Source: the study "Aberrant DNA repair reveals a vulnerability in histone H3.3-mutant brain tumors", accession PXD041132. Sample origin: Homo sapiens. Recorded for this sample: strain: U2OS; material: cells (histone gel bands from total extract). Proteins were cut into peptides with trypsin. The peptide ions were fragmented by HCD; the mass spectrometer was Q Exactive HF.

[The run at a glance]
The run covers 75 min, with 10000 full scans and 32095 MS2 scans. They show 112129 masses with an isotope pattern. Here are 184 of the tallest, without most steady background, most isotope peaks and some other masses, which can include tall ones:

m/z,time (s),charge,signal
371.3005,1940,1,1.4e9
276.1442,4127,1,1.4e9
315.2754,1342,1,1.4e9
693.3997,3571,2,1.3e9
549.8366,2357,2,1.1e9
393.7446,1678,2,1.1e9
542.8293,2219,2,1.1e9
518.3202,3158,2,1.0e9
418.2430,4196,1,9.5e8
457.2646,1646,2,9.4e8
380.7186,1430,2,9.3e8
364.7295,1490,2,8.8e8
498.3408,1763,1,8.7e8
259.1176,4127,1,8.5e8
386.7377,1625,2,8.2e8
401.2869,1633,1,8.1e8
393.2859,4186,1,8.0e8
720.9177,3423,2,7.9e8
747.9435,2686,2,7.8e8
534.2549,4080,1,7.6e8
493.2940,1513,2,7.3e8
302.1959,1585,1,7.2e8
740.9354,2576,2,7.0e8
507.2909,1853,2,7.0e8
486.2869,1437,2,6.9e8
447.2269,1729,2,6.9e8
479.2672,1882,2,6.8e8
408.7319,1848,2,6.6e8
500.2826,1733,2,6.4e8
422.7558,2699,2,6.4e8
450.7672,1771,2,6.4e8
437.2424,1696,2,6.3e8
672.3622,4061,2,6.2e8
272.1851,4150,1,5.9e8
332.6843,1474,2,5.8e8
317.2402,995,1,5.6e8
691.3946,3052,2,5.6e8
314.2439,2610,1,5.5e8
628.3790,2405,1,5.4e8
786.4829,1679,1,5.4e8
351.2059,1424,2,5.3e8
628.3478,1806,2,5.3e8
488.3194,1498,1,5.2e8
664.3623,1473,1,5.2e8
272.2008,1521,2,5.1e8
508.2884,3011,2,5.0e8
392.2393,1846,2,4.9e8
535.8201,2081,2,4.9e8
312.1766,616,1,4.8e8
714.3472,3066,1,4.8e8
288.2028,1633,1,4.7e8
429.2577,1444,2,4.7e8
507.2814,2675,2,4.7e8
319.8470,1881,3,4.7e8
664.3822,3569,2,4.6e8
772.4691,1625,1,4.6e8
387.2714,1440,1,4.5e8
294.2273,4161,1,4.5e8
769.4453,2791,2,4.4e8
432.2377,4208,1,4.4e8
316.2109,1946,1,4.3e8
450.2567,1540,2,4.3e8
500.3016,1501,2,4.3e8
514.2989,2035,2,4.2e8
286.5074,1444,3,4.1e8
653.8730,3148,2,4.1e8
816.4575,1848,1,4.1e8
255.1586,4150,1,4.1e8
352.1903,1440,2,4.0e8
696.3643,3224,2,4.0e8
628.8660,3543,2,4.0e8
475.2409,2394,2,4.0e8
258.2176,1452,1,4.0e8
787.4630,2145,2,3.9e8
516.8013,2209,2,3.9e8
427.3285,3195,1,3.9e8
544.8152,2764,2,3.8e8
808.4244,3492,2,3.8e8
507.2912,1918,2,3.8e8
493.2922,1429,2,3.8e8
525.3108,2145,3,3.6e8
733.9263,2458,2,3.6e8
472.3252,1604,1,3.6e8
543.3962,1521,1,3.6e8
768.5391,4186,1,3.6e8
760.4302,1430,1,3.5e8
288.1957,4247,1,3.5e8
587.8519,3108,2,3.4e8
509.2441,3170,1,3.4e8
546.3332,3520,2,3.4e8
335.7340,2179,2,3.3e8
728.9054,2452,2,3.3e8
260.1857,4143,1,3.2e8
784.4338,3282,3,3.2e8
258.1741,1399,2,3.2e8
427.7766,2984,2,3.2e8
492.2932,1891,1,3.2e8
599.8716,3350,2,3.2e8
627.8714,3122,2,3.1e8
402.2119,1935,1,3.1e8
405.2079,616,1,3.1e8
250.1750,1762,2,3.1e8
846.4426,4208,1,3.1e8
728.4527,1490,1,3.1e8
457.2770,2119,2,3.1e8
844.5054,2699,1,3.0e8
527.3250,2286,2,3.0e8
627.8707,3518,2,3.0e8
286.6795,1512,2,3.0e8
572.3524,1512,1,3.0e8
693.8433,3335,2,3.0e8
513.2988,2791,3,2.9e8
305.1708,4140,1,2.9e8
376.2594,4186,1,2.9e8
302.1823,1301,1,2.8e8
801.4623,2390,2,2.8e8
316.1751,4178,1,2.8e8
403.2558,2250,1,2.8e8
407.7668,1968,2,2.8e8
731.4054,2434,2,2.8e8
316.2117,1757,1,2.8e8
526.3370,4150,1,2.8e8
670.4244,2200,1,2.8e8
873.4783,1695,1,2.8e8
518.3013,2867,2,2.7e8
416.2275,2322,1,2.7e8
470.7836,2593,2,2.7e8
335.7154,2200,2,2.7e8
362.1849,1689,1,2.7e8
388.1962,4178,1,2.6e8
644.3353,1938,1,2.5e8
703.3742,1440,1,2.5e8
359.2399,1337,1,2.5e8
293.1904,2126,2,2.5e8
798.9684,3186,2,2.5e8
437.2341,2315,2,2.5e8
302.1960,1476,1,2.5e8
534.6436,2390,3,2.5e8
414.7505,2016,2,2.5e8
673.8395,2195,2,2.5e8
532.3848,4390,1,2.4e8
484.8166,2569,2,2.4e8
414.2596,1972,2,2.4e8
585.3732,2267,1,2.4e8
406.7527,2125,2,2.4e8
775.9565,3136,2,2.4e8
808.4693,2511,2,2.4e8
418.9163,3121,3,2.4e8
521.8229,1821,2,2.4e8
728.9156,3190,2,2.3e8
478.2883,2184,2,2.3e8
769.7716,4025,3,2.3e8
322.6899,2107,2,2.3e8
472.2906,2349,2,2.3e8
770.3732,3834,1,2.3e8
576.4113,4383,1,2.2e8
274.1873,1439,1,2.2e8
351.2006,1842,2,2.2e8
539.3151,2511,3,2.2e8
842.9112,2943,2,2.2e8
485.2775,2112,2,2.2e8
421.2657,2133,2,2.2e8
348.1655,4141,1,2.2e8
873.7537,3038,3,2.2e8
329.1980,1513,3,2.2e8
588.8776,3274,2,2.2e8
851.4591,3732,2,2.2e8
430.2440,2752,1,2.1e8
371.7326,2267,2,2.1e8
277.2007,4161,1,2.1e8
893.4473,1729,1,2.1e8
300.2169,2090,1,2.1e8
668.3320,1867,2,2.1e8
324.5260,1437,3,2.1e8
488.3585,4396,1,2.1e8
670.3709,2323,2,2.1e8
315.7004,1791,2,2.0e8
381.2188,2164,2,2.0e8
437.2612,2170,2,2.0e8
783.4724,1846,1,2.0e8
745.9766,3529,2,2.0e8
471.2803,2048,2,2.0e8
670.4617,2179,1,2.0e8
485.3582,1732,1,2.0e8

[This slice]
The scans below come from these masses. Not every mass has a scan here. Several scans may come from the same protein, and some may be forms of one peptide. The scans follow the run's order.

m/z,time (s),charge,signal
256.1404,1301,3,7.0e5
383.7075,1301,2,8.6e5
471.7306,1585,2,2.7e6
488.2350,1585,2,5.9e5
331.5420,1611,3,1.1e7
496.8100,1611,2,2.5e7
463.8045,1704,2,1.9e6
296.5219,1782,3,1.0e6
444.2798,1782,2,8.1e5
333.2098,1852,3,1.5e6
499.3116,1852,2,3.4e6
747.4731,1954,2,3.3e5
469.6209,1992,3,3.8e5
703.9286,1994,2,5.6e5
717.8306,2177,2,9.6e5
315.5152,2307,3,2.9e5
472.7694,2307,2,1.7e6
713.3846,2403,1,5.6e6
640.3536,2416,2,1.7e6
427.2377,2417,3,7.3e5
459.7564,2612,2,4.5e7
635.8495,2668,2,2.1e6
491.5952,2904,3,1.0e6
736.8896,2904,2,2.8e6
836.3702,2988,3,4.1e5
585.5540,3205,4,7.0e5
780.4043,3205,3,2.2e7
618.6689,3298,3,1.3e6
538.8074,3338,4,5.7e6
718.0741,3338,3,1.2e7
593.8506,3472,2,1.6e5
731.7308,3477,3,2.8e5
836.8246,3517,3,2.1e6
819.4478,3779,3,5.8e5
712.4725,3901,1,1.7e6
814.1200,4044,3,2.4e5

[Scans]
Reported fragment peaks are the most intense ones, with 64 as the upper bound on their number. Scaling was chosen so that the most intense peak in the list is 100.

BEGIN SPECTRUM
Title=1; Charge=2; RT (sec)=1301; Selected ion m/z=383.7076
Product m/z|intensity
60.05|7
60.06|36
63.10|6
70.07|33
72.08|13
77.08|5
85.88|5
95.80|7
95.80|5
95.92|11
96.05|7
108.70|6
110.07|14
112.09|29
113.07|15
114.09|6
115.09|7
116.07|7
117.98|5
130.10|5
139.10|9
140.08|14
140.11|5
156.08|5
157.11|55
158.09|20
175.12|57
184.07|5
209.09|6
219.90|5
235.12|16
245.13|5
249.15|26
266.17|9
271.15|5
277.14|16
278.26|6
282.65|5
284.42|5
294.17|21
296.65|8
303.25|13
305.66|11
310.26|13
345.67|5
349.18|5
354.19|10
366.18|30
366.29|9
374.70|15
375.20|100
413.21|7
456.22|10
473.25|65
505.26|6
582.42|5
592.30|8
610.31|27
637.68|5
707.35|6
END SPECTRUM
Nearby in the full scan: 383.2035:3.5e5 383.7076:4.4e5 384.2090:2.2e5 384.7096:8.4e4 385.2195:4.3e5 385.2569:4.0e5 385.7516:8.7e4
Explained peaks:
y1: 175.12
y5: 473.25
y6: 610.31
y6²⁺: 305.66
b2: 294.17
b5: 505.26
b6: 592.30
b6²⁺: 296.65
y1-H2O: 157.11
y1-NH3: 158.09
y5-NH3: 456.22
b2-NH3: 277.14
a2: 266.17
precursor-H2O²⁺: 374.70
precursor-NH3²⁺: 375.20
int HP: 235.12
imm(S): 60.05
imm(P): 70.07
imm(H): 110.07
imm(R-NH3): 112.09
Likeliest peptide: RHPGGSR (85%)
From: Fatty acid desaturase 3 (FADS3, Q9Y5Q0) (or a close relative)

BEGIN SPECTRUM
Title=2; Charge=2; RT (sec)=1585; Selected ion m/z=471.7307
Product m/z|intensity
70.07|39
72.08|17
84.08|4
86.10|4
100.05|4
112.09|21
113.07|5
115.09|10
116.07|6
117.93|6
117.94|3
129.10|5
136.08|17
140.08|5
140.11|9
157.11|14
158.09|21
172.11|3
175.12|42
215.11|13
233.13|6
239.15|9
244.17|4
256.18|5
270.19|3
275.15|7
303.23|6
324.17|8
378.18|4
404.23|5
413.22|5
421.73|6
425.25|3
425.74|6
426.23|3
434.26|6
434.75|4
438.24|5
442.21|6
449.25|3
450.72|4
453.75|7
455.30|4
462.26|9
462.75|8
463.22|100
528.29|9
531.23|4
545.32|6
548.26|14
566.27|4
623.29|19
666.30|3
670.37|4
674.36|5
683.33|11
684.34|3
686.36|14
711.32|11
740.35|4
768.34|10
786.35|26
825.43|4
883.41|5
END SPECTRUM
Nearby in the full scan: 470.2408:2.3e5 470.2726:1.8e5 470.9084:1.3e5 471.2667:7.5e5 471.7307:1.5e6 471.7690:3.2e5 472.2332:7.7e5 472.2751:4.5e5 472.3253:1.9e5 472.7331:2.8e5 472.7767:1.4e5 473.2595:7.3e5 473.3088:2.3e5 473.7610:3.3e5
Explained peaks:
y1: 175.12
y6: 566.27
y7: 623.29
y8: 786.35
b6: 548.26
b7: 711.32
b8: 768.34
y1-H2O: 157.11
y1-NH3: 158.09
y2-NH3: 215.11
y3-NH3: 378.18
b6-NH3: 531.23
a7: 683.33
a8: 740.35
precursor-NH3²⁺: 463.22
imm(R-NH3): 112.09
imm(Y): 136.08
Likeliest peptide: RYGGGGYGR (99%)
From: Serine/arginine-rich splicing factor 2 (SRSF2, Q01130)

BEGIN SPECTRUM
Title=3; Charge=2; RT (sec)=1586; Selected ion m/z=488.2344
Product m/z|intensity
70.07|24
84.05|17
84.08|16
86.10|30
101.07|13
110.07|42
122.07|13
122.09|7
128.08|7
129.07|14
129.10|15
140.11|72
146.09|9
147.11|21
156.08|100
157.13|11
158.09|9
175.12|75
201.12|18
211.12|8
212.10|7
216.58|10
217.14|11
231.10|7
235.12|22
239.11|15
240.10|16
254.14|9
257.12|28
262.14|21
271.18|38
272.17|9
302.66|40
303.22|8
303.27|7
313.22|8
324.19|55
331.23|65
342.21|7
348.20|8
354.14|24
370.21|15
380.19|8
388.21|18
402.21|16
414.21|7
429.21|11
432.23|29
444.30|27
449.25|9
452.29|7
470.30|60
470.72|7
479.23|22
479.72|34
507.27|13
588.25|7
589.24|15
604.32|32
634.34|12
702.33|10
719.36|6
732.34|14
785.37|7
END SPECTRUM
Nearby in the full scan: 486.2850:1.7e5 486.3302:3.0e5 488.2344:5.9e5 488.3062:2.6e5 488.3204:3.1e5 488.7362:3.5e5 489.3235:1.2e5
Explained peaks:
y1: 156.08
y3: 370.21
y4: 507.27
y4²⁺: 254.14
y5: 604.32
y5²⁺: 302.66
b2: 257.12
b6: 719.36
b2-H2O: 239.11
b2-NH3: 240.10
b3-H2O: 354.14
b5-H2O: 588.25
b5-NH3: 589.24
b6-NH3: 702.33
a1: 101.07
precursor-H2O²⁺: 479.23
precursor-NH3²⁺: 479.72
int PHL: 348.20
int PHLT: 449.25
imm(P): 70.07
imm(Q-NH3): 84.05
imm(L/I): 86.10
imm(H): 110.07
Likeliest peptide: QQDPHLTH (99%)
From: Leukocyte receptor cluster member 1 (LENG1, Q96BZ8)

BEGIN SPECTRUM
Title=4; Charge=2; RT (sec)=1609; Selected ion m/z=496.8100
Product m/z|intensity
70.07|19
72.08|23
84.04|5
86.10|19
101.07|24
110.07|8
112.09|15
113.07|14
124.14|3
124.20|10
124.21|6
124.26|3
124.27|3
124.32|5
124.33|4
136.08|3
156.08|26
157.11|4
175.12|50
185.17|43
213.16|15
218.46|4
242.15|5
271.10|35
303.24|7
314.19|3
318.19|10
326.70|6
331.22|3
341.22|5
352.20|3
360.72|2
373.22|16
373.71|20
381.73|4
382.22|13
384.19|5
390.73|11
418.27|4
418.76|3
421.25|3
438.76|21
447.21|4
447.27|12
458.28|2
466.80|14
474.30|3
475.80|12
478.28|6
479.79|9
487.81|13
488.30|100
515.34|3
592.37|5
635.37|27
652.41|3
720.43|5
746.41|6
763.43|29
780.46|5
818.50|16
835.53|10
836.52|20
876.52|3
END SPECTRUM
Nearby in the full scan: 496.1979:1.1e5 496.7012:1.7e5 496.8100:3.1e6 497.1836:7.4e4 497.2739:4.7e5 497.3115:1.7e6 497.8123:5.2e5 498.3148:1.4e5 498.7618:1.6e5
Explained peaks:
y1: 175.12
y2: 331.22
y3: 515.34
y4: 652.41
y4²⁺: 326.70
y5: 780.46
y5²⁺: 390.73
y6²⁺: 447.27
b2: 213.16
b3: 341.22
b4: 478.28
b6: 818.50
y1-H2O: 157.11
y2-NH3: 314.19
y4-NH3: 635.37
y4-NH3²⁺: 318.19
y5-NH3: 763.43
y5-NH3²⁺: 382.22
y6-NH3: 876.52
y6-NH3²⁺: 438.76
a2: 185.17
precursor-H2O²⁺: 487.81
precursor-NH3²⁺: 488.30
int LQ: 242.15
imm(V): 72.08
imm(Q-NH3): 84.04
imm(L/I): 86.10
imm(Q): 101.07
imm(H): 110.07
imm(R-NH3): 112.09
Likeliest peptide: VLQHK(prop)RR (90%)
From: Small ribosomal subunit protein eS6 (RPS6, P62753)

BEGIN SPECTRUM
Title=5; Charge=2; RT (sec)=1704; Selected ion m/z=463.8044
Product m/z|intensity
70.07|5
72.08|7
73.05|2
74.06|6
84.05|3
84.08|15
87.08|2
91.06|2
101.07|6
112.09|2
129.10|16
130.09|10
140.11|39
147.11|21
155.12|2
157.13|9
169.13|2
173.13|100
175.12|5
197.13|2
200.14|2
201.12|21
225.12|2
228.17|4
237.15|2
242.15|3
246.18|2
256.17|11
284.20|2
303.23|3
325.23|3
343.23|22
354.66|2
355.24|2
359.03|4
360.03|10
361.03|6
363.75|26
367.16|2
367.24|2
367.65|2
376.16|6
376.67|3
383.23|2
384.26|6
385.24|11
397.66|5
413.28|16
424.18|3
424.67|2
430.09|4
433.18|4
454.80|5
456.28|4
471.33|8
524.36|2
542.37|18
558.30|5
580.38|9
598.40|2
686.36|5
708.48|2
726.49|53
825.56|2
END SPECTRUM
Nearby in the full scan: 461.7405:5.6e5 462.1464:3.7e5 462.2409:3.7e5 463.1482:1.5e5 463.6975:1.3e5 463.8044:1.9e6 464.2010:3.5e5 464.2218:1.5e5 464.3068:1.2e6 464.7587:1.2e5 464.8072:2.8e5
Explained peaks:
y1: 147.11
y2: 246.18
y3: 343.23
y4: 471.33
y5: 542.37
y6: 726.49
y6²⁺: 363.75
y7: 825.56
y7²⁺: 413.28
b2: 201.12
b3: 385.24
b4: 456.28
y1-H2O: 129.10
y1-NH3: 130.09
y2-H2O: 228.17
y3-H2O: 325.23
y6-NH3²⁺: 355.24
b3-H2O: 367.24
a1: 74.06
a2: 173.13
precursor-H2O²⁺: 454.80
int PV-CO: 169.13
int PV: 197.13
int AK: 200.14
int K(prop)A: 256.17
int VK(prop): 284.20
int K(prop)AK: 384.26
imm(P): 70.07
imm(V): 72.08
imm(K-NH3): 84.08
Likeliest peptide: TVK(prop)AKPVK (90%)
From: Histone H1.0 (H1-0, P07305)

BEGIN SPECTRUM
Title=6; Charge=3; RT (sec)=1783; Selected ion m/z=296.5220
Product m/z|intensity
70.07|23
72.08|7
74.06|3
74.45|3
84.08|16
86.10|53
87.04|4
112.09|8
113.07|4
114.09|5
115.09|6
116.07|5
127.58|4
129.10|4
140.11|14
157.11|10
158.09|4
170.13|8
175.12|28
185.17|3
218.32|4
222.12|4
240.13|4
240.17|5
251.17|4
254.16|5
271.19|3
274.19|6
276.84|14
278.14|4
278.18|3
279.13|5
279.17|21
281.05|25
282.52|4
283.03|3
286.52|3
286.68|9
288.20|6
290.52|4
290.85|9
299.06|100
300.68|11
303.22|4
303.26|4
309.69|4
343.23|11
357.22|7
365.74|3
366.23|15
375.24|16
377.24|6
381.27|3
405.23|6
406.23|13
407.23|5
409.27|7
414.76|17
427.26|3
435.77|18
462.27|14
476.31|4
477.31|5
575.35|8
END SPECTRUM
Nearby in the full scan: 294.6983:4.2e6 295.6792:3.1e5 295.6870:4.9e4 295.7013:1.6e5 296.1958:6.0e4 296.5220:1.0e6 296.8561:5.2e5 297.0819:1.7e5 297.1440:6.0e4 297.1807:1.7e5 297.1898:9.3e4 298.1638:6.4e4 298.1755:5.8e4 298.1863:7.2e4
Explained peaks:
y1: 175.12
y2: 288.20
y3: 375.24
y4: 462.27
y5: 575.35
y6²⁺: 366.23
b2²⁺: 157.11
b5²⁺: 300.68
b6²⁺: 357.22
y1-NH3: 158.09
y5-H2O²⁺: 279.17
b3-NH3: 409.27
precursor-H2O³⁺: 290.52
precursor-NH3³⁺: 290.85
imm(L/I): 86.10
imm(R-NH3): 112.09
Likeliest peptide: RRLSSLR (99%)
From: Small ribosomal subunit protein eS6 (RPS6, P62753)

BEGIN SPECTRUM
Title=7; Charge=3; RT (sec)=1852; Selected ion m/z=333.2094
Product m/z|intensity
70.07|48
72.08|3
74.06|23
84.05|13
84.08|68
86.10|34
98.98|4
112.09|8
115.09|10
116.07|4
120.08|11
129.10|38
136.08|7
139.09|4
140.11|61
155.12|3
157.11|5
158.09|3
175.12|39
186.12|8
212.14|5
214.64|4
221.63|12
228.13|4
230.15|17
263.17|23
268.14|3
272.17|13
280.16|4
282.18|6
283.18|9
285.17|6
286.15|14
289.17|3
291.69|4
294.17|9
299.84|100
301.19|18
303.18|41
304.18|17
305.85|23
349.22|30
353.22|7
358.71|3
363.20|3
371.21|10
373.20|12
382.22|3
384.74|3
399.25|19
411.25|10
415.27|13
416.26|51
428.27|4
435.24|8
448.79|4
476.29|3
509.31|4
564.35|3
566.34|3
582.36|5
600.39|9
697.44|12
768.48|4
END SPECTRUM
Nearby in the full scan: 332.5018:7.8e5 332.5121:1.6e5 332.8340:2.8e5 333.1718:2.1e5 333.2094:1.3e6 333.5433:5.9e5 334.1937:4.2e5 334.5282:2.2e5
Explained peaks:
y1: 175.12
y2: 303.18
y3: 416.26
y4: 600.39
y5: 697.44
y5²⁺: 349.22
y6: 768.48
y6²⁺: 384.74
y7²⁺: 448.79
b2: 230.15
b3: 301.19
b5: 582.36
b5²⁺: 291.69
y1-H2O: 157.11
y1-NH3: 158.09
y2-H2O: 285.17
y2-NH3: 286.15
b2-H2O: 212.14
b3-H2O: 283.18
b5-H2O: 564.35
a1: 74.06
int APK(prop): 353.22
imm(P): 70.07
imm(Q-NH3): 84.05
imm(K-NH3): 84.08
imm(L/I): 86.10
imm(R-NH3): 112.09
Likeliest peptide: TKAPK(prop)IQR (90%)
From: Small ribosomal subunit protein eS6 (RPS6, P62753)

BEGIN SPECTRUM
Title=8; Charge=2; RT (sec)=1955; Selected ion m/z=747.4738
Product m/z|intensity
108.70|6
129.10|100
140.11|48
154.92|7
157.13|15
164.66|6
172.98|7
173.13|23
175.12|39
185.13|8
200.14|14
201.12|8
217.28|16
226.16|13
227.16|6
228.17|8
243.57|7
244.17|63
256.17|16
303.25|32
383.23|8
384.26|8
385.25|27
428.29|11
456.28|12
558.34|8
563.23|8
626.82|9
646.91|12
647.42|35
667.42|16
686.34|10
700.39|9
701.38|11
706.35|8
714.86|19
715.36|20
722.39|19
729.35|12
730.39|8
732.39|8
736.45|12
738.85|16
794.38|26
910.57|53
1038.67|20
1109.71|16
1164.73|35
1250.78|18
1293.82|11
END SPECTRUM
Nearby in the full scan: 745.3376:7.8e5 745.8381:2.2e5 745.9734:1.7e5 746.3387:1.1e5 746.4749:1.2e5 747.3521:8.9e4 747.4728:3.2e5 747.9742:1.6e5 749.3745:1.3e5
Against scan 5, the neutral mass is about 567.34 Da heavier. Recurring here: that scan's b2, b3 and b4. Shifted by that mass, divided by the ion's charge: that scan's y3 to 910.57 (y8 here), y4 to 1038.67 (y9 here), y5 to 1109.71 (y10 here), y6 to 1293.82 (y11 here), y6²⁺ to 647.42 (y11²⁺ here).
Explained peaks:
y2: 244.17
y3: 428.29
y8: 910.57
y9: 1038.67
y10: 1109.71
y11: 1293.82
y11²⁺: 647.42
b2: 201.12
b3: 385.25
b4: 456.28
b11: 1250.78
y1-H2O: 129.10
y2-H2O: 226.16
a2: 173.13
int K(prop)AK: 384.26
int PVKASK(prop): 667.42
Likeliest peptide: TVK(prop)AKPVKASK(prop)PK (80%) or TVK(prop)AKPVK(prop)ASKPK (10%)
From: Histone H1.0 (H1-0, P07305)

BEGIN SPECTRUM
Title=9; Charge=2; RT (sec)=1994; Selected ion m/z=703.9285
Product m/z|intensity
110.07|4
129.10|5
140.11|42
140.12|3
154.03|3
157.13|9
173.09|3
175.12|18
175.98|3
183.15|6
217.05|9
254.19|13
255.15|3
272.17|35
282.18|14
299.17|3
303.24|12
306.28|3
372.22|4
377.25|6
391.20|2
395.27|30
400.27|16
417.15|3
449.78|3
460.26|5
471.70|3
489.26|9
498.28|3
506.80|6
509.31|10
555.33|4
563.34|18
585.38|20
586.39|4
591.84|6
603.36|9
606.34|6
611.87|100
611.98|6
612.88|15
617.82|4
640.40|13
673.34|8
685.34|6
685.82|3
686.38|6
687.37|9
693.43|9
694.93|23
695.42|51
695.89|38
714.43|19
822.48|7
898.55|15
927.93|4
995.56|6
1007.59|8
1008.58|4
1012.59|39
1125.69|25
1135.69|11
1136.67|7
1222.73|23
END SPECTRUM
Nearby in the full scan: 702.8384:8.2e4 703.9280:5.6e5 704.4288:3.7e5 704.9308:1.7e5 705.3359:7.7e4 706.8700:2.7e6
Explained peaks:
y1: 175.12
y2: 272.17
y3: 400.27
y5: 585.38
y6: 714.43
y7: 898.55
y7²⁺: 449.78
y8: 1012.59
y8²⁺: 506.80
y9: 1125.69
y9²⁺: 563.34
y10: 1222.73
y10²⁺: 611.87
b2: 282.18
b3: 395.27
b4: 509.31
b5: 693.43
b6: 822.48
b8: 1007.59
b9: 1135.69
y2-NH3: 255.15
y8-NH3: 995.56
y8-NH3²⁺: 498.28
y10-NH3²⁺: 603.36
b3-H2O: 377.25
a1: 157.13
a2: 254.19
precursor-H2O²⁺: 694.93
precursor-NH3²⁺: 695.42
int NK(prop): 299.17
Likeliest peptide: K(prop)PLNK(prop)EGKKPR (85%)
From: Small ribosomal subunit protein eS6 (RPS6, P62753)

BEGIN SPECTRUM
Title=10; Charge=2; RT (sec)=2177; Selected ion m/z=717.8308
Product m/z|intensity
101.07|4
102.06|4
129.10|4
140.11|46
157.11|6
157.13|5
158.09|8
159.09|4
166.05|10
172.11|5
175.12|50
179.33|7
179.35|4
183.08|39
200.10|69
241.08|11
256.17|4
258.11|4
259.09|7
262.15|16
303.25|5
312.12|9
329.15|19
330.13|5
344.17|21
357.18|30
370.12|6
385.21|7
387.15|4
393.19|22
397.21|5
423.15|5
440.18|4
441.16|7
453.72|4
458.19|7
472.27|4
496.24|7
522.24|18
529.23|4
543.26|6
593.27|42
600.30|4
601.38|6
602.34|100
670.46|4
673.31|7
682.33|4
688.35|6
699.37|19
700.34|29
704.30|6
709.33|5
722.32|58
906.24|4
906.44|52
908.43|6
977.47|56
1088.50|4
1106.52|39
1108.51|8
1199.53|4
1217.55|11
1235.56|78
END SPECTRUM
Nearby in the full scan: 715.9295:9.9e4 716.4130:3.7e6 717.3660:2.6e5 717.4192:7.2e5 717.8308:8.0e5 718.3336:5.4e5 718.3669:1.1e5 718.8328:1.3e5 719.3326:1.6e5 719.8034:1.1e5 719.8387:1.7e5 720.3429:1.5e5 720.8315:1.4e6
Explained peaks:
y1: 175.12
y2: 262.15
y3: 393.19
y4: 522.24
y5: 593.27
y6: 722.32
y7: 906.44
y7²⁺: 453.72
y8: 977.47
y9: 1106.52
y10: 1235.56
b2: 200.10
b3: 329.15
b4: 458.19
b5: 529.23
b6²⁺: 357.18
y1-H2O: 157.11
y1-NH3: 158.09
y6-H2O: 704.30
y9-H2O: 1088.50
y10-H2O: 1217.55
y11-H2O²⁺: 673.31
b2-NH3: 183.08
b3-NH3: 312.12
b4-H2O: 440.18
b4-NH3: 441.16
a2: 172.11
int EE-H2O: 241.08
int AK(prop): 256.17
int QE: 258.11
int EE: 259.09
int EEA: 330.13
int EAK(prop): 385.21
int QEE: 387.15
imm(Q): 101.07
imm(E): 102.06
Likeliest peptide: AQEEAK(prop)EAEMSR (90%)
From: DnaJ homolog subfamily C member 9 (DNAJC9, Q8WXX5)

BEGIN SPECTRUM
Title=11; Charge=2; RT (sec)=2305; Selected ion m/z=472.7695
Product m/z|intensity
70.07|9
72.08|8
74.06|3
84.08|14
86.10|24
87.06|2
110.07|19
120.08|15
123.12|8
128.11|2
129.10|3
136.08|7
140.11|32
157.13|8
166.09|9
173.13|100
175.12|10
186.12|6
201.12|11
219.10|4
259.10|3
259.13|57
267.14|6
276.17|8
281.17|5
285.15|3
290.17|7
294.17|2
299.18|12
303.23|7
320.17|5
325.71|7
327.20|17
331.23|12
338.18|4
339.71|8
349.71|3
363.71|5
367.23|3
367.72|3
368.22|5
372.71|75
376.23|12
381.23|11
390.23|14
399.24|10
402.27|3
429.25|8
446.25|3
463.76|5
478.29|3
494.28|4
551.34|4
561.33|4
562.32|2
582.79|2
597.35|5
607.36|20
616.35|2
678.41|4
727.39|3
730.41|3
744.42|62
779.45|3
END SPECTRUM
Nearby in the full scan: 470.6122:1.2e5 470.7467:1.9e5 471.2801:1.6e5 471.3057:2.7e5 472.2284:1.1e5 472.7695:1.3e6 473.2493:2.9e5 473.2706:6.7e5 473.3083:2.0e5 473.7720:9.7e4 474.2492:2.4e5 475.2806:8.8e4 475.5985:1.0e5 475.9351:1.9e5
Explained peaks:
y1: 166.09
y2: 267.14
y4: 607.36
y5: 744.42
y5²⁺: 372.71
y6²⁺: 429.25
b2: 201.12
b3: 338.18
b4: 494.28
b5: 678.41
b5²⁺: 339.71
b6: 779.45
b6²⁺: 390.23
y5-NH3: 727.39
y5-H2O²⁺: 363.71
b3-H2O: 320.17
b6-H2O²⁺: 381.23
a2: 173.13
precursor-H2O²⁺: 463.76
int HR: 294.17
int HRK(prop): 478.29
imm(T): 74.06
imm(L/I): 86.10
imm(H): 110.07
imm(F): 120.08
Likeliest peptide: SIHRK(prop)TF (90%)
From: Alpha-centractin (ACTR1A, P61163)

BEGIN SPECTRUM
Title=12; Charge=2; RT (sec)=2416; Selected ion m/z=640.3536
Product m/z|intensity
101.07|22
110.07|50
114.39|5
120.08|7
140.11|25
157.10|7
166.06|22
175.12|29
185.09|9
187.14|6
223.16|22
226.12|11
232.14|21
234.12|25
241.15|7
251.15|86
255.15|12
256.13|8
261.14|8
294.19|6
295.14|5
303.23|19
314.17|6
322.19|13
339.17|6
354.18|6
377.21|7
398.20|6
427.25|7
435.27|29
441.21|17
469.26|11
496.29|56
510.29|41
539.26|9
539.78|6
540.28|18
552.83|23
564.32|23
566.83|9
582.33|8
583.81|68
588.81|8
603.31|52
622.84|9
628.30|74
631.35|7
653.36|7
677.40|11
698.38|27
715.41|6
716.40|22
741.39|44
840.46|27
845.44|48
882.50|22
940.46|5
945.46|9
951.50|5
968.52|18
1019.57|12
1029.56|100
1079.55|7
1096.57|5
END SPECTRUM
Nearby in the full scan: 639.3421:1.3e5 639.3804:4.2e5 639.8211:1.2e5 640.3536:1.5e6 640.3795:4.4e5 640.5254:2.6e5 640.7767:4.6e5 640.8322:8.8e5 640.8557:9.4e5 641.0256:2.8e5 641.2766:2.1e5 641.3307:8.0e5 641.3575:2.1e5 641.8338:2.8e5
Explained peaks:
y1: 175.12
y3: 377.21
y5: 603.31
y6: 716.40
y7: 845.44
y8: 1029.56
y9²⁺: 583.81
b2: 251.15
b3: 435.27
b4: 564.32
b5: 677.40
y6-H2O: 698.38
a2: 223.16
precursor-H2O²⁺: 631.35
int HK(prop)-CO: 294.19
int K(prop)E: 314.17
int HK(prop): 322.19
int K(prop)EI: 427.25
imm(H): 110.07
Likeliest peptide: LHK(prop)EIPETTR (90%)
From: U4/U6 small nuclear ribonucleoprotein Prp4 (PRPF4, O43172)

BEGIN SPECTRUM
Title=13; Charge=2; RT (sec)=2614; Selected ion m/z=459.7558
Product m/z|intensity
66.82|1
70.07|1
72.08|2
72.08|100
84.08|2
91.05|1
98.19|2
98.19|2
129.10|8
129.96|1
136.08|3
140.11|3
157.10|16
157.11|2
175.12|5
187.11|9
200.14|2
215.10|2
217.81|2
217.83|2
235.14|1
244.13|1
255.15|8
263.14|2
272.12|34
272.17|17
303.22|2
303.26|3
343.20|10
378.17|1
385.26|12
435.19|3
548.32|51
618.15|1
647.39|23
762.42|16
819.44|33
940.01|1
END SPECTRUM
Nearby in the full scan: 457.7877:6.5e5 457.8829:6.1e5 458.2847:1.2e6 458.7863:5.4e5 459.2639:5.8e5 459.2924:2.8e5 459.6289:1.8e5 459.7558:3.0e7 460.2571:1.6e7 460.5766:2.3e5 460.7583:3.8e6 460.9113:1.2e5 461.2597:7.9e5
Explained peaks:
y1: 175.12
y2: 272.17
y3: 385.26
y4: 548.32
y5: 647.39
y6: 762.42
y7: 819.44
b2: 157.10
b3: 272.12
y2-NH3: 255.15
a2: 129.10
a3: 244.13
int DV-CO: 187.11
int DV: 215.10
int VY-CO: 235.14
int VY: 263.14
int DVY: 378.17
int GDVY: 435.19
imm(P): 70.07
imm(V): 72.08
imm(Y): 136.08
Likeliest peptide: VGDVYIPR (99%)
From: Serine/arginine-rich splicing factor 2 (SRSF2, Q01130) (or a close relative)

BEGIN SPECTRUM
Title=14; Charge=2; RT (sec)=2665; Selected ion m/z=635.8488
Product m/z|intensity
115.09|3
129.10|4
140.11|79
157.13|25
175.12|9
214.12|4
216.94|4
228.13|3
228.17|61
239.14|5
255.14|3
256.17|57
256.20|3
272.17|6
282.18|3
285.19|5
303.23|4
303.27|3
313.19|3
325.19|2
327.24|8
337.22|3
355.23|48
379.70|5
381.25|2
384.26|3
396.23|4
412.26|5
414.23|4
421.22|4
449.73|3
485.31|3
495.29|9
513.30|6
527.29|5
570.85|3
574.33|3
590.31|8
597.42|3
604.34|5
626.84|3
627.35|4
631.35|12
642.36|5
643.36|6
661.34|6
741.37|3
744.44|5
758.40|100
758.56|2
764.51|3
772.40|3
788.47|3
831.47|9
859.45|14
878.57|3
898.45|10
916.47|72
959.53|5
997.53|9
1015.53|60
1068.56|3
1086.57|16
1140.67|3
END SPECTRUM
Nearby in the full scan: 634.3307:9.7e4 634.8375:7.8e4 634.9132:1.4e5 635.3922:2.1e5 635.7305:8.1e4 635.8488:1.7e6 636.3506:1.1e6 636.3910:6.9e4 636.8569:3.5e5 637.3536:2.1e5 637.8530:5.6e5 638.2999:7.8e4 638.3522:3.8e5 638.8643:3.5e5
Explained peaks:
y1: 175.12
y2: 272.17
y6: 590.31
y7: 661.34
y8: 758.40
y8²⁺: 379.70
y9: 859.45
y10: 916.47
y11: 1015.53
y12: 1086.57
b2: 256.17
b3: 355.23
b4: 412.26
b5: 513.30
y2-NH3: 255.14
y8-NH3: 741.37
y9-H2O²⁺: 421.22
y10-H2O: 898.45
y10-H2O²⁺: 449.73
y11-H2O: 997.53
y12-H2O: 1068.56
b2-NH3: 239.14
b3-H2O: 337.22
b5-H2O: 495.29
a1: 157.13
a2: 228.17
a3: 327.24
a4: 384.26
a5: 485.31
precursor-H2O²⁺: 626.84
int AVG: 228.13
precursor-H2O²⁺+i: 627.35
Likeliest peptide: K(prop)AVGTPAGGGFPR (90%)
From: mRNA decay activator protein ZFP36L1 (ZFP36L1, Q07352)

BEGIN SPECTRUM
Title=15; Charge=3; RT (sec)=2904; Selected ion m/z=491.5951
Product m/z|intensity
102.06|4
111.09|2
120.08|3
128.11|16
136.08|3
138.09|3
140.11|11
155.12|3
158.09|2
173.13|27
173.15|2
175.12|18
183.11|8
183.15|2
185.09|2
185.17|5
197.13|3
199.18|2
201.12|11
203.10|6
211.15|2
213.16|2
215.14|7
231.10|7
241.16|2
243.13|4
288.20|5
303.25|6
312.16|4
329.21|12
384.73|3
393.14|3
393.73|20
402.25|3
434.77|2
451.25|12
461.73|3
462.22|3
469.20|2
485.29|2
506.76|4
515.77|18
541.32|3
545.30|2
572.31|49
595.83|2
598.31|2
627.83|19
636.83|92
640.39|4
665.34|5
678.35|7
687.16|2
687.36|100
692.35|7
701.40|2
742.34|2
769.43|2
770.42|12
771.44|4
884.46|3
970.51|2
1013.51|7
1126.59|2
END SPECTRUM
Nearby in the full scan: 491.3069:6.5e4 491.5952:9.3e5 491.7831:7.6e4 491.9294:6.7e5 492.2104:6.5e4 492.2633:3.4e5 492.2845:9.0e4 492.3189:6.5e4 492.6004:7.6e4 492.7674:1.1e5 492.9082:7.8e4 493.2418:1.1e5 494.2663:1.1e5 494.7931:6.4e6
Explained peaks:
y1: 175.12
y2: 288.20
y3: 402.25
y5²⁺: 329.21
y6²⁺: 393.73
y7²⁺: 451.25
y8²⁺: 515.77
y9²⁺: 572.31
y10²⁺: 636.83
y11²⁺: 687.36
b2: 201.12
y1-NH3: 158.09
y4-NH3: 541.32
y5-NH3: 640.39
y6-NH3: 769.43
y7-NH3: 884.46
y8-NH3: 1013.51
y8-H2O²⁺: 506.76
y9-NH3: 1126.59
y10-H2O²⁺: 627.83
y11-H2O²⁺: 678.35
b2-H2O: 183.11
b3-H2O: 312.16
a2: 173.13
int TE-CO: 203.10
int EL-CO: 215.14
int TE: 231.10
int EL: 243.13
imm(E): 102.06
Likeliest peptide: VTELEDEVRNLR (99%)
From: WD repeat-containing protein 18 (WDR18, Q9BV38)

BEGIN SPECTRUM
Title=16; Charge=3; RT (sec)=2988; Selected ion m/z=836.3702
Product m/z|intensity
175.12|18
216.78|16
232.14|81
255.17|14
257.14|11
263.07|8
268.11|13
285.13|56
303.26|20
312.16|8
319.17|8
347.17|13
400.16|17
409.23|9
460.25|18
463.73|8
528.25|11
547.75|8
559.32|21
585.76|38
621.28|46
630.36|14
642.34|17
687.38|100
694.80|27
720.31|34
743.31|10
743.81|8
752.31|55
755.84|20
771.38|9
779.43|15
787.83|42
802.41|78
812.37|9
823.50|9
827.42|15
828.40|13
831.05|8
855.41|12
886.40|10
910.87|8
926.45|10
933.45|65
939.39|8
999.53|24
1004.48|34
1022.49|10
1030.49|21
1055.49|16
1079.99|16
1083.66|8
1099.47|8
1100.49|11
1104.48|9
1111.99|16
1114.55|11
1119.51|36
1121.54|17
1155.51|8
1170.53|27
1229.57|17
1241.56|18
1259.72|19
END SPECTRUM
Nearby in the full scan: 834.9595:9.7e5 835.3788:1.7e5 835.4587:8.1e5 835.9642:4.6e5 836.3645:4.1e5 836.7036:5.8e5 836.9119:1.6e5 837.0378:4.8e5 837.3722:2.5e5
Explained peaks:
y1: 175.12
y2: 232.14
y3: 347.17
y4: 460.25
y5: 559.32
y6: 630.36
y7: 687.38
y8: 802.41
y9: 933.45
y10: 1004.48
y11: 1119.51
y20²⁺: 1111.99
b2: 285.13
b3: 400.16
b6: 855.41
b7: 926.45
b7²⁺: 463.73
b8: 1055.49
b8²⁺: 528.25
b9: 1170.53
b9²⁺: 585.76
b10: 1241.56
b10²⁺: 621.28
b11²⁺: 694.80
b12²⁺: 752.31
b13²⁺: 787.83
b15²⁺: 910.87
b16²⁺: 939.39
y20-CH4SO²⁺: 1079.99
b12-H2O²⁺: 743.31
b12-NH3²⁺: 743.81
a2: 257.14
a6: 827.42
int M(ox)D: 263.07
Likeliest peptide: FHDK(prop)RDAEDAM(ox)DAMDGAVLDGR (90%)
From: Serine/arginine-rich splicing factor 2 (SRSF2, Q01130)

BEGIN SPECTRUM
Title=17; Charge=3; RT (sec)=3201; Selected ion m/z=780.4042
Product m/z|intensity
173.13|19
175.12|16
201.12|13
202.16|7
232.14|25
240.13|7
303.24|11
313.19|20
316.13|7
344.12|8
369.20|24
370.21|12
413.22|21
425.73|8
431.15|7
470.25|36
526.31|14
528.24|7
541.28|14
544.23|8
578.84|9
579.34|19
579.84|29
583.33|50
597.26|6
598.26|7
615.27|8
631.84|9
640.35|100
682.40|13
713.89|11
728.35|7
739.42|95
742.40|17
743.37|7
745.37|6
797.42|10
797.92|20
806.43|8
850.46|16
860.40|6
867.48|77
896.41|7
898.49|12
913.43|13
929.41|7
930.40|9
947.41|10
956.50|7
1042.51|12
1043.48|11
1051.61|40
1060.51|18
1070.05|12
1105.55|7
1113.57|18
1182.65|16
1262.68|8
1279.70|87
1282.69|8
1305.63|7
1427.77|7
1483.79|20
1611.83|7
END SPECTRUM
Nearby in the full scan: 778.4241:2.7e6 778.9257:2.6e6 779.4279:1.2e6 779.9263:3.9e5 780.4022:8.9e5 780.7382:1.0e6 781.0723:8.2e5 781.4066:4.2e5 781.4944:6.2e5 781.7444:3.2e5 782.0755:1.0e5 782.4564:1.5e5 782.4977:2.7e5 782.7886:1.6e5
Explained peaks:
y1: 175.12
y2: 232.14
y3: 369.20
y4: 470.25
y5: 583.33
y6: 682.40
y7: 739.42
y8: 867.48
y9: 1051.61
y9²⁺: 526.31
y10: 1182.65
y11: 1279.70
y11²⁺: 640.35
y12²⁺: 713.89
y13: 1483.79
y13²⁺: 742.40
y14²⁺: 806.43
y15²⁺: 898.49
y19²⁺: 1070.05
y20²⁺: 1113.57
b2: 201.12
b9: 913.43
b10: 1060.51
y8-NH3: 850.46
y8-NH3²⁺: 425.73
y11-NH3: 1262.68
y11-NH3²⁺: 631.84
y14-H2O²⁺: 797.42
y14-NH3²⁺: 797.92
b3-H2O: 240.13
b9-NH3: 896.41
b10-H2O: 1042.51
b10-NH3: 1043.48
a2: 173.13
int K(prop)Q: 313.19
int SGGN: 316.13
int GGND: 344.12
int K(prop)QG: 370.21
int PMK(prop): 413.22
int PMK(prop)Q: 541.28
Likeliest peptide: ISGGNDK(prop)QGFPMK(prop)QGVLTHGR (90%)
From: Small ribosomal subunit protein eS6 (RPS6, P62753)

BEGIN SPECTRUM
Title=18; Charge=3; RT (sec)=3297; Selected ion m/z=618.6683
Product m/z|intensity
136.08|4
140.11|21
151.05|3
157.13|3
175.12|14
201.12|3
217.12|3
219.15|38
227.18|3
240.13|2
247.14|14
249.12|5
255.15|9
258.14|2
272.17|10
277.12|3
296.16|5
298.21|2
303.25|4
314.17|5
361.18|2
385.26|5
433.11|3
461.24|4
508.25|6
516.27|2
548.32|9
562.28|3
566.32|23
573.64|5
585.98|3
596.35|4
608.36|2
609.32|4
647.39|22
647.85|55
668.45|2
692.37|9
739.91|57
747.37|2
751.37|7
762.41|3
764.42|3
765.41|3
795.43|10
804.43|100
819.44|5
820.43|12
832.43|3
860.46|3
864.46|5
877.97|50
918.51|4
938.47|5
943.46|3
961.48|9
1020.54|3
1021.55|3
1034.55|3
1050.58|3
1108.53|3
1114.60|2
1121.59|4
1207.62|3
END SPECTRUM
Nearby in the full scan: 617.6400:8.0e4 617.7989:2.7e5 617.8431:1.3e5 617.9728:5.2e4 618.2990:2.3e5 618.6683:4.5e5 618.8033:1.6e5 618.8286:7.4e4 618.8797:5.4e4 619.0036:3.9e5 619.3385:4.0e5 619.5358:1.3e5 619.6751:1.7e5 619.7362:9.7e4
Against scan 13, this peptide measures about 935.49 Da heavier. Recurring here: that scan's y1, y2, y3, y4, y5, y6 and y7.
Explained peaks:
y1: 175.12
y2: 272.17
y3: 385.26
y4: 548.32
y5: 647.39
y6: 762.41
y7: 819.44
y8: 918.51
y10²⁺: 566.32
y11²⁺: 647.85
y12²⁺: 739.91
y13²⁺: 804.43
y14²⁺: 877.97
b2: 247.14
y2-NH3: 255.15
y10-NH3: 1114.60
y13-H2O²⁺: 795.43
a2: 219.15
int FE-CO: 249.12
int FE: 277.12
int EK(prop)-H2O: 296.16
int EK(prop): 314.17
int FEK(prop): 461.24
imm(Y): 136.08
Likeliest peptide: VFEK(prop)YGRVGDVYIPR (90%)
From: Serine/arginine-rich splicing factor 2 (SRSF2, Q01130) (or a close relative)

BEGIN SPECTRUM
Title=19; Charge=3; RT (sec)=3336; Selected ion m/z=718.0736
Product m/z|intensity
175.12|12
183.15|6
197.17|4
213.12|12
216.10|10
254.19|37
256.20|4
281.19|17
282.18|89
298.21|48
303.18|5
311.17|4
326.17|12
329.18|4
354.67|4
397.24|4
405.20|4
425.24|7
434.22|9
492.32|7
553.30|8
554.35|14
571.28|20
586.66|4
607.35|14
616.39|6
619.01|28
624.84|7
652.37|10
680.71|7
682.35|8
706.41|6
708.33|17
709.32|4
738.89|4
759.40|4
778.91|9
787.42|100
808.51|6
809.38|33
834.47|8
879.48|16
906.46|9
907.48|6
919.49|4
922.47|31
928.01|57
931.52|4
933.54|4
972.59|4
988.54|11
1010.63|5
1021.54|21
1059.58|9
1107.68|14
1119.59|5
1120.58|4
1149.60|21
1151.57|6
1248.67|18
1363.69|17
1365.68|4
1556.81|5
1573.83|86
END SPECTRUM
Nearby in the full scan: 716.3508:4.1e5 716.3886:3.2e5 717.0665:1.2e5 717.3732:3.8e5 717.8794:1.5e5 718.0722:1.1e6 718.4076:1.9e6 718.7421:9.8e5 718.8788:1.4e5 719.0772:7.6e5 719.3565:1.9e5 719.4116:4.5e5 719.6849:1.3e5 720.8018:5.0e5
Explained peaks:
y1: 175.12
y2: 303.18
y3: 434.22
y4: 571.28
y5: 708.33
y5²⁺: 354.67
y6: 809.38
y6²⁺: 405.20
y7: 922.47
y8: 1021.54
y9: 1149.60
y10: 1248.67
y10²⁺: 624.84
y11: 1363.69
y11²⁺: 682.35
y12²⁺: 738.89
y13: 1573.83
y13²⁺: 787.42
y14²⁺: 879.48
y14³⁺: 586.66
y15²⁺: 928.01
y15³⁺: 619.01
b2: 298.21
y13-NH3: 1556.81
y13-NH3²⁺: 778.91
y15-NH3²⁺: 919.49
b2-NH3: 281.19
int K(prop)P-CO: 254.19
int K(prop)P: 282.18
int PID: 326.17
int PIDV: 425.24
int PK(prop)PI: 492.32
int PIDVQ: 553.30
int PK(prop)PID: 607.35
int PIDVQV: 652.37
int PK(prop)PIDV: 706.41
Likeliest peptide: LK(prop)PK(prop)PIDVQVITHHMQR (90%)
From: Actin-related protein 3 (ACTR3, P61158)

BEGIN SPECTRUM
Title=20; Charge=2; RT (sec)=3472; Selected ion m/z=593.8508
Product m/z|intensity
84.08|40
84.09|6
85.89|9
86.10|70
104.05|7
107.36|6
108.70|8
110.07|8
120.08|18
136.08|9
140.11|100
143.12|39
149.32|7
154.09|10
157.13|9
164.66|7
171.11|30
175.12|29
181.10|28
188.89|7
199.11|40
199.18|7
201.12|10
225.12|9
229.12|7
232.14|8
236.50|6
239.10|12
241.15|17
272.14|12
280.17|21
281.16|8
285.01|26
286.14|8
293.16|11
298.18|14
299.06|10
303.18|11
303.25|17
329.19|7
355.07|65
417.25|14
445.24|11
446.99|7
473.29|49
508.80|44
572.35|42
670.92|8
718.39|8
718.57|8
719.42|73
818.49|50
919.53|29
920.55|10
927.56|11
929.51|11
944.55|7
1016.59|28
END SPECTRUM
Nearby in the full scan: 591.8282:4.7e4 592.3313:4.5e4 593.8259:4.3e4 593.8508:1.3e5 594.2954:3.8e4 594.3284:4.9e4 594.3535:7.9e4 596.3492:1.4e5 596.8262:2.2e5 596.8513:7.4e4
Explained peaks:
y1: 175.12
y2: 232.14
y3: 303.18
y5: 473.29
y6: 572.35
y7: 719.42
y8: 818.49
y9: 919.53
y10: 1016.59
y10²⁺: 508.80
b2: 171.11
a2: 143.12
int PT-H2O: 181.10
int PT: 199.11
int TV: 201.12
int PTV-H2O: 280.17
int PTV: 298.18
int VFVA: 417.25
int PTVF: 445.24
imm(L/I): 86.10
imm(F): 120.08
Likeliest peptide: GIPTVFVAVAGR (99%)
From: Bifunctional phosphoribosylaminoimidazole carboxylase/phosphoribosylaminoimidazole succinocarboxamide synthetase (PAICS, P22234)

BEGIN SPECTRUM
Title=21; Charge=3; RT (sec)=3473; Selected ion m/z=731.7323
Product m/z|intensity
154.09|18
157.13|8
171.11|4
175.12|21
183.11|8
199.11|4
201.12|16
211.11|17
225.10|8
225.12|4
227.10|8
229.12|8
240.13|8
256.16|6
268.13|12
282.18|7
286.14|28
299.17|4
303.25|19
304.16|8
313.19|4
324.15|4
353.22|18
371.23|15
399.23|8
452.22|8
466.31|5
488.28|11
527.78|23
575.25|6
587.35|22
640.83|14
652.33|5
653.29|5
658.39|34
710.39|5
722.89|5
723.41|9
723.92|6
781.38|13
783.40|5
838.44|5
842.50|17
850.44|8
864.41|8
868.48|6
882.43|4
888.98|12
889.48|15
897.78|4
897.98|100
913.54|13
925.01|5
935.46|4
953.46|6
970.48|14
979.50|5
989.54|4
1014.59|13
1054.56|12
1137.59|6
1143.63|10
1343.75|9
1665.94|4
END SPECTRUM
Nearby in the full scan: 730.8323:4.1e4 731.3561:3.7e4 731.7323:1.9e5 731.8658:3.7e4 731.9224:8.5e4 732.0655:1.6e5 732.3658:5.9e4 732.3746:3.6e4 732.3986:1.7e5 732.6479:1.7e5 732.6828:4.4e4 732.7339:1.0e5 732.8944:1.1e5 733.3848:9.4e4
Explained peaks:
y1: 175.12
y2: 304.16
y3: 488.28
y4: 587.35
y5: 658.39
y6: 842.50
y7: 913.54
y8: 1014.59
y9: 1143.63
y11: 1343.75
y15²⁺: 897.98
b2: 229.12
b3: 286.14
b4: 399.23
b8: 850.44
y15-H2O²⁺: 888.98
y15-NH3²⁺: 889.48
b2-H2O: 211.11
b3-H2O: 268.13
a2: 201.12
a4: 371.23
int GI: 171.11
int PE-CO: 199.11
int PE: 227.10
int AK(prop): 256.16
int PPEQ: 452.22
int PPEQSL: 652.33
Likeliest peptide: EVGIPPEQSLETAK(prop)AVK(prop)ER (90%)
From: Actin-related protein 3 (ACTR3, P61158)

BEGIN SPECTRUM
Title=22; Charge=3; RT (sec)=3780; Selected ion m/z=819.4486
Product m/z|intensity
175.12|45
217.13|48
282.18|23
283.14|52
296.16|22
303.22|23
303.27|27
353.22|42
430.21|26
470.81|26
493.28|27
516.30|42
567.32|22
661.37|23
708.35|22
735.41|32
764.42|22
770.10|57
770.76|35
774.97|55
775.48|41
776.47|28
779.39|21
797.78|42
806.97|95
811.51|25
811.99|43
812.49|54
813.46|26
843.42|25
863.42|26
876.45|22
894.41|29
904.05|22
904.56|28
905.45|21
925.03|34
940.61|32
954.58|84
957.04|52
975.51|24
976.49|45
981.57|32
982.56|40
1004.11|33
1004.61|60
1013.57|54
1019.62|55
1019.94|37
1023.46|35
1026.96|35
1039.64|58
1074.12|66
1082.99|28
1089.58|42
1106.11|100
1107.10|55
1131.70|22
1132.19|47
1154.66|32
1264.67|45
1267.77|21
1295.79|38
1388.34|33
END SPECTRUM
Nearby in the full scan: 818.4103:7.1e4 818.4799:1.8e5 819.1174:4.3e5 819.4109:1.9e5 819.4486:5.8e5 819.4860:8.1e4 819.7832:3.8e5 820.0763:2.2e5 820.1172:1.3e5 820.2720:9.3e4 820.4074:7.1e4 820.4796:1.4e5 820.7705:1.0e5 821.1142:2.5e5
Explained peaks:
y1: 175.12
y4: 516.30
y7: 876.45
y8: 975.51
y13²⁺: 806.97
y16²⁺: 957.04
y17²⁺: 1013.57
y19²⁺: 1106.11
y20³⁺: 770.10
b4: 430.21
y16-CH4SO²⁺: 925.03
y17-CH4SO²⁺: 981.57
y19-CH4SO²⁺: 1074.12
a2: 217.13
int PGQ: 283.14
Likeliest peptide: FPGQLNADLRK(prop)LAVNM(ox)VPFPR as its M+1 isotope (40%)
From: Tubulin beta chain (TUBB, P07437) (or a close relative), if the peptide is right

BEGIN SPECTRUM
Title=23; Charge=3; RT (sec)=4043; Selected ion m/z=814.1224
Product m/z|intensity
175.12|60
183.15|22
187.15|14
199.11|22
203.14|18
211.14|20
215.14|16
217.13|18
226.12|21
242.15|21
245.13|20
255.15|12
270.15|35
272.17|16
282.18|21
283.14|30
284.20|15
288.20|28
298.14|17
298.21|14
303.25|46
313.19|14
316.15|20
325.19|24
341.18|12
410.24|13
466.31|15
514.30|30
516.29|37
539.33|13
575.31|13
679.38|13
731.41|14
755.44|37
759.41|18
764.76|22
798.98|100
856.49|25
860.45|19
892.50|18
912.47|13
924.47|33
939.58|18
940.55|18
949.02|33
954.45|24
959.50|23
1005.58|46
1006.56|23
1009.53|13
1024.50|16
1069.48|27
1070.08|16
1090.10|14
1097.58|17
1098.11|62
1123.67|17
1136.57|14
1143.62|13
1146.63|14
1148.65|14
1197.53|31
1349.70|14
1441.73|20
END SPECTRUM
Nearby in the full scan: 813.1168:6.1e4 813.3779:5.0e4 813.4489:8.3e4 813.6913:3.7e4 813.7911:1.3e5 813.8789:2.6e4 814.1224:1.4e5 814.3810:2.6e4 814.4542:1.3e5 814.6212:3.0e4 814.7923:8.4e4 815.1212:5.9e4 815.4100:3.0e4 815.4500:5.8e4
Explained peaks:
y1: 175.12
y2: 272.17
y4: 516.29
y7: 860.45
y8: 959.50
y10: 1143.62
y13²⁺: 798.98
y14²⁺: 856.49
y16²⁺: 949.02
y17²⁺: 1005.58
y19²⁺: 1098.11
y20²⁺: 1146.63
y20³⁺: 764.76
b2: 245.13
y2-NH3: 255.15
a2: 217.13
int PGQ: 283.14
int LAV: 284.20
Likeliest peptide: FPGQLNADLRK(prop)LAVNMVPFPR as its M+1 isotope (90%)
From: Tubulin beta chain (TUBB, P07437) (or a close relative)

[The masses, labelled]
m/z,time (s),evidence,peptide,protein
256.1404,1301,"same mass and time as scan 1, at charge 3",RHPGGSR,FADS3 (or a close relative)
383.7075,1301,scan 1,RHPGGSR,FADS3 (or a close relative)
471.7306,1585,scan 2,RYGGGGYGR,SRSF2
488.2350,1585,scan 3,QQDPHLTH,LENG1
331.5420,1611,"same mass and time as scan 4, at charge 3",VLQHK(prop)RR,RPS6
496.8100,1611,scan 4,VLQHK(prop)RR,RPS6
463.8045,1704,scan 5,TVK(prop)AKPVK,H1-0
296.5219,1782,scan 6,RRLSSLR,RPS6
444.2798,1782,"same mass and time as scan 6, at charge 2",RRLSSLR,RPS6
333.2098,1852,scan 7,TKAPK(prop)IQR,RPS6
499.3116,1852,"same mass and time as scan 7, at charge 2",TKAPK(prop)IQR,RPS6
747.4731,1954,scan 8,TVK(prop)AKPVKASK(prop)PK (site uncertain),H1-0
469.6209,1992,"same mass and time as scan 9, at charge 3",K(prop)PLNK(prop)EGKKPR,RPS6
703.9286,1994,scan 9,K(prop)PLNK(prop)EGKKPR,RPS6
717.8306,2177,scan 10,AQEEAK(prop)EAEMSR,DNAJC9
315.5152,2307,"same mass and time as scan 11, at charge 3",SIHRK(prop)TF,ACTR1A
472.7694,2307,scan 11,SIHRK(prop)TF,ACTR1A
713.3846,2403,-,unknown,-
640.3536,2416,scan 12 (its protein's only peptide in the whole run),LHK(prop)EIPETTR,PRPF4 (rests on one peptide)
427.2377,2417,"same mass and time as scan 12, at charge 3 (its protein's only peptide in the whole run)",LHK(prop)EIPETTR,PRPF4 (rests on one peptide)
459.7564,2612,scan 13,VGDVYIPR,SRSF2 (or a close relative)
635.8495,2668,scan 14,K(prop)AVGTPAGGGFPR,ZFP36L1
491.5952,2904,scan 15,VTELEDEVRNLR,WDR18
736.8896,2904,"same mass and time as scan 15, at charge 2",VTELEDEVRNLR,WDR18
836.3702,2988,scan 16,FHDK(prop)RDAEDAM(ox)DAMDGAVLDGR,SRSF2
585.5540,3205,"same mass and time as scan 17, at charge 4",ISGGNDK(prop)QGFPMK(prop)QGVLTHGR,RPS6
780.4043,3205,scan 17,ISGGNDK(prop)QGFPMK(prop)QGVLTHGR,RPS6
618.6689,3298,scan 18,VFEK(prop)YGRVGDVYIPR,SRSF2 (or a close relative)
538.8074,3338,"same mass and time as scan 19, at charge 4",LK(prop)PK(prop)PIDVQVITHHMQR,ACTR3
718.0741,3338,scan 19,LK(prop)PK(prop)PIDVQVITHHMQR,ACTR3
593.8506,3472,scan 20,GIPTVFVAVAGR,PAICS
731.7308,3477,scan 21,EVGIPPEQSLETAK(prop)AVK(prop)ER,ACTR3
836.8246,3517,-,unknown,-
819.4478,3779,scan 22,FPGQLNADLRK(prop)LAVNM(ox)VPFPR as its M+1 isotope (only a guess),"TUBB (or a close relative), if the peptide is right"
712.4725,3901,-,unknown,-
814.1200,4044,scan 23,FPGQLNADLRK(prop)LAVNMVPFPR as its M+1 isotope,TUBB (or a close relative)

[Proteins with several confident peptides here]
- Scans 2, 13, 16 and 18: 4 peptides of Serine/arginine-rich splicing factor 2 (SRSF2, Q01130). These scans cover residues 33-47, 62-83 and 109-117 of its 221 residues. 2 of the peptides could also come from a close relative.
- Scans 4, 6, 7, 9 and 17: 5 peptides of Small ribosomal subunit protein eS6 (RPS6, P62753). These scans cover residues 52-72, 160-178, 184-190 and 232-238 of its 249 residues.
- Scans 5 and 8: 2 peptides of Histone H1.0 (H1-0, P07305). These scans cover residues 162-174 of its 194 residues.
- Scans 19 and 21: 2 peptides of Actin-related protein 3 (ACTR3, P61158). These scans cover residues 212-230 and 358-374 of its 418 residues.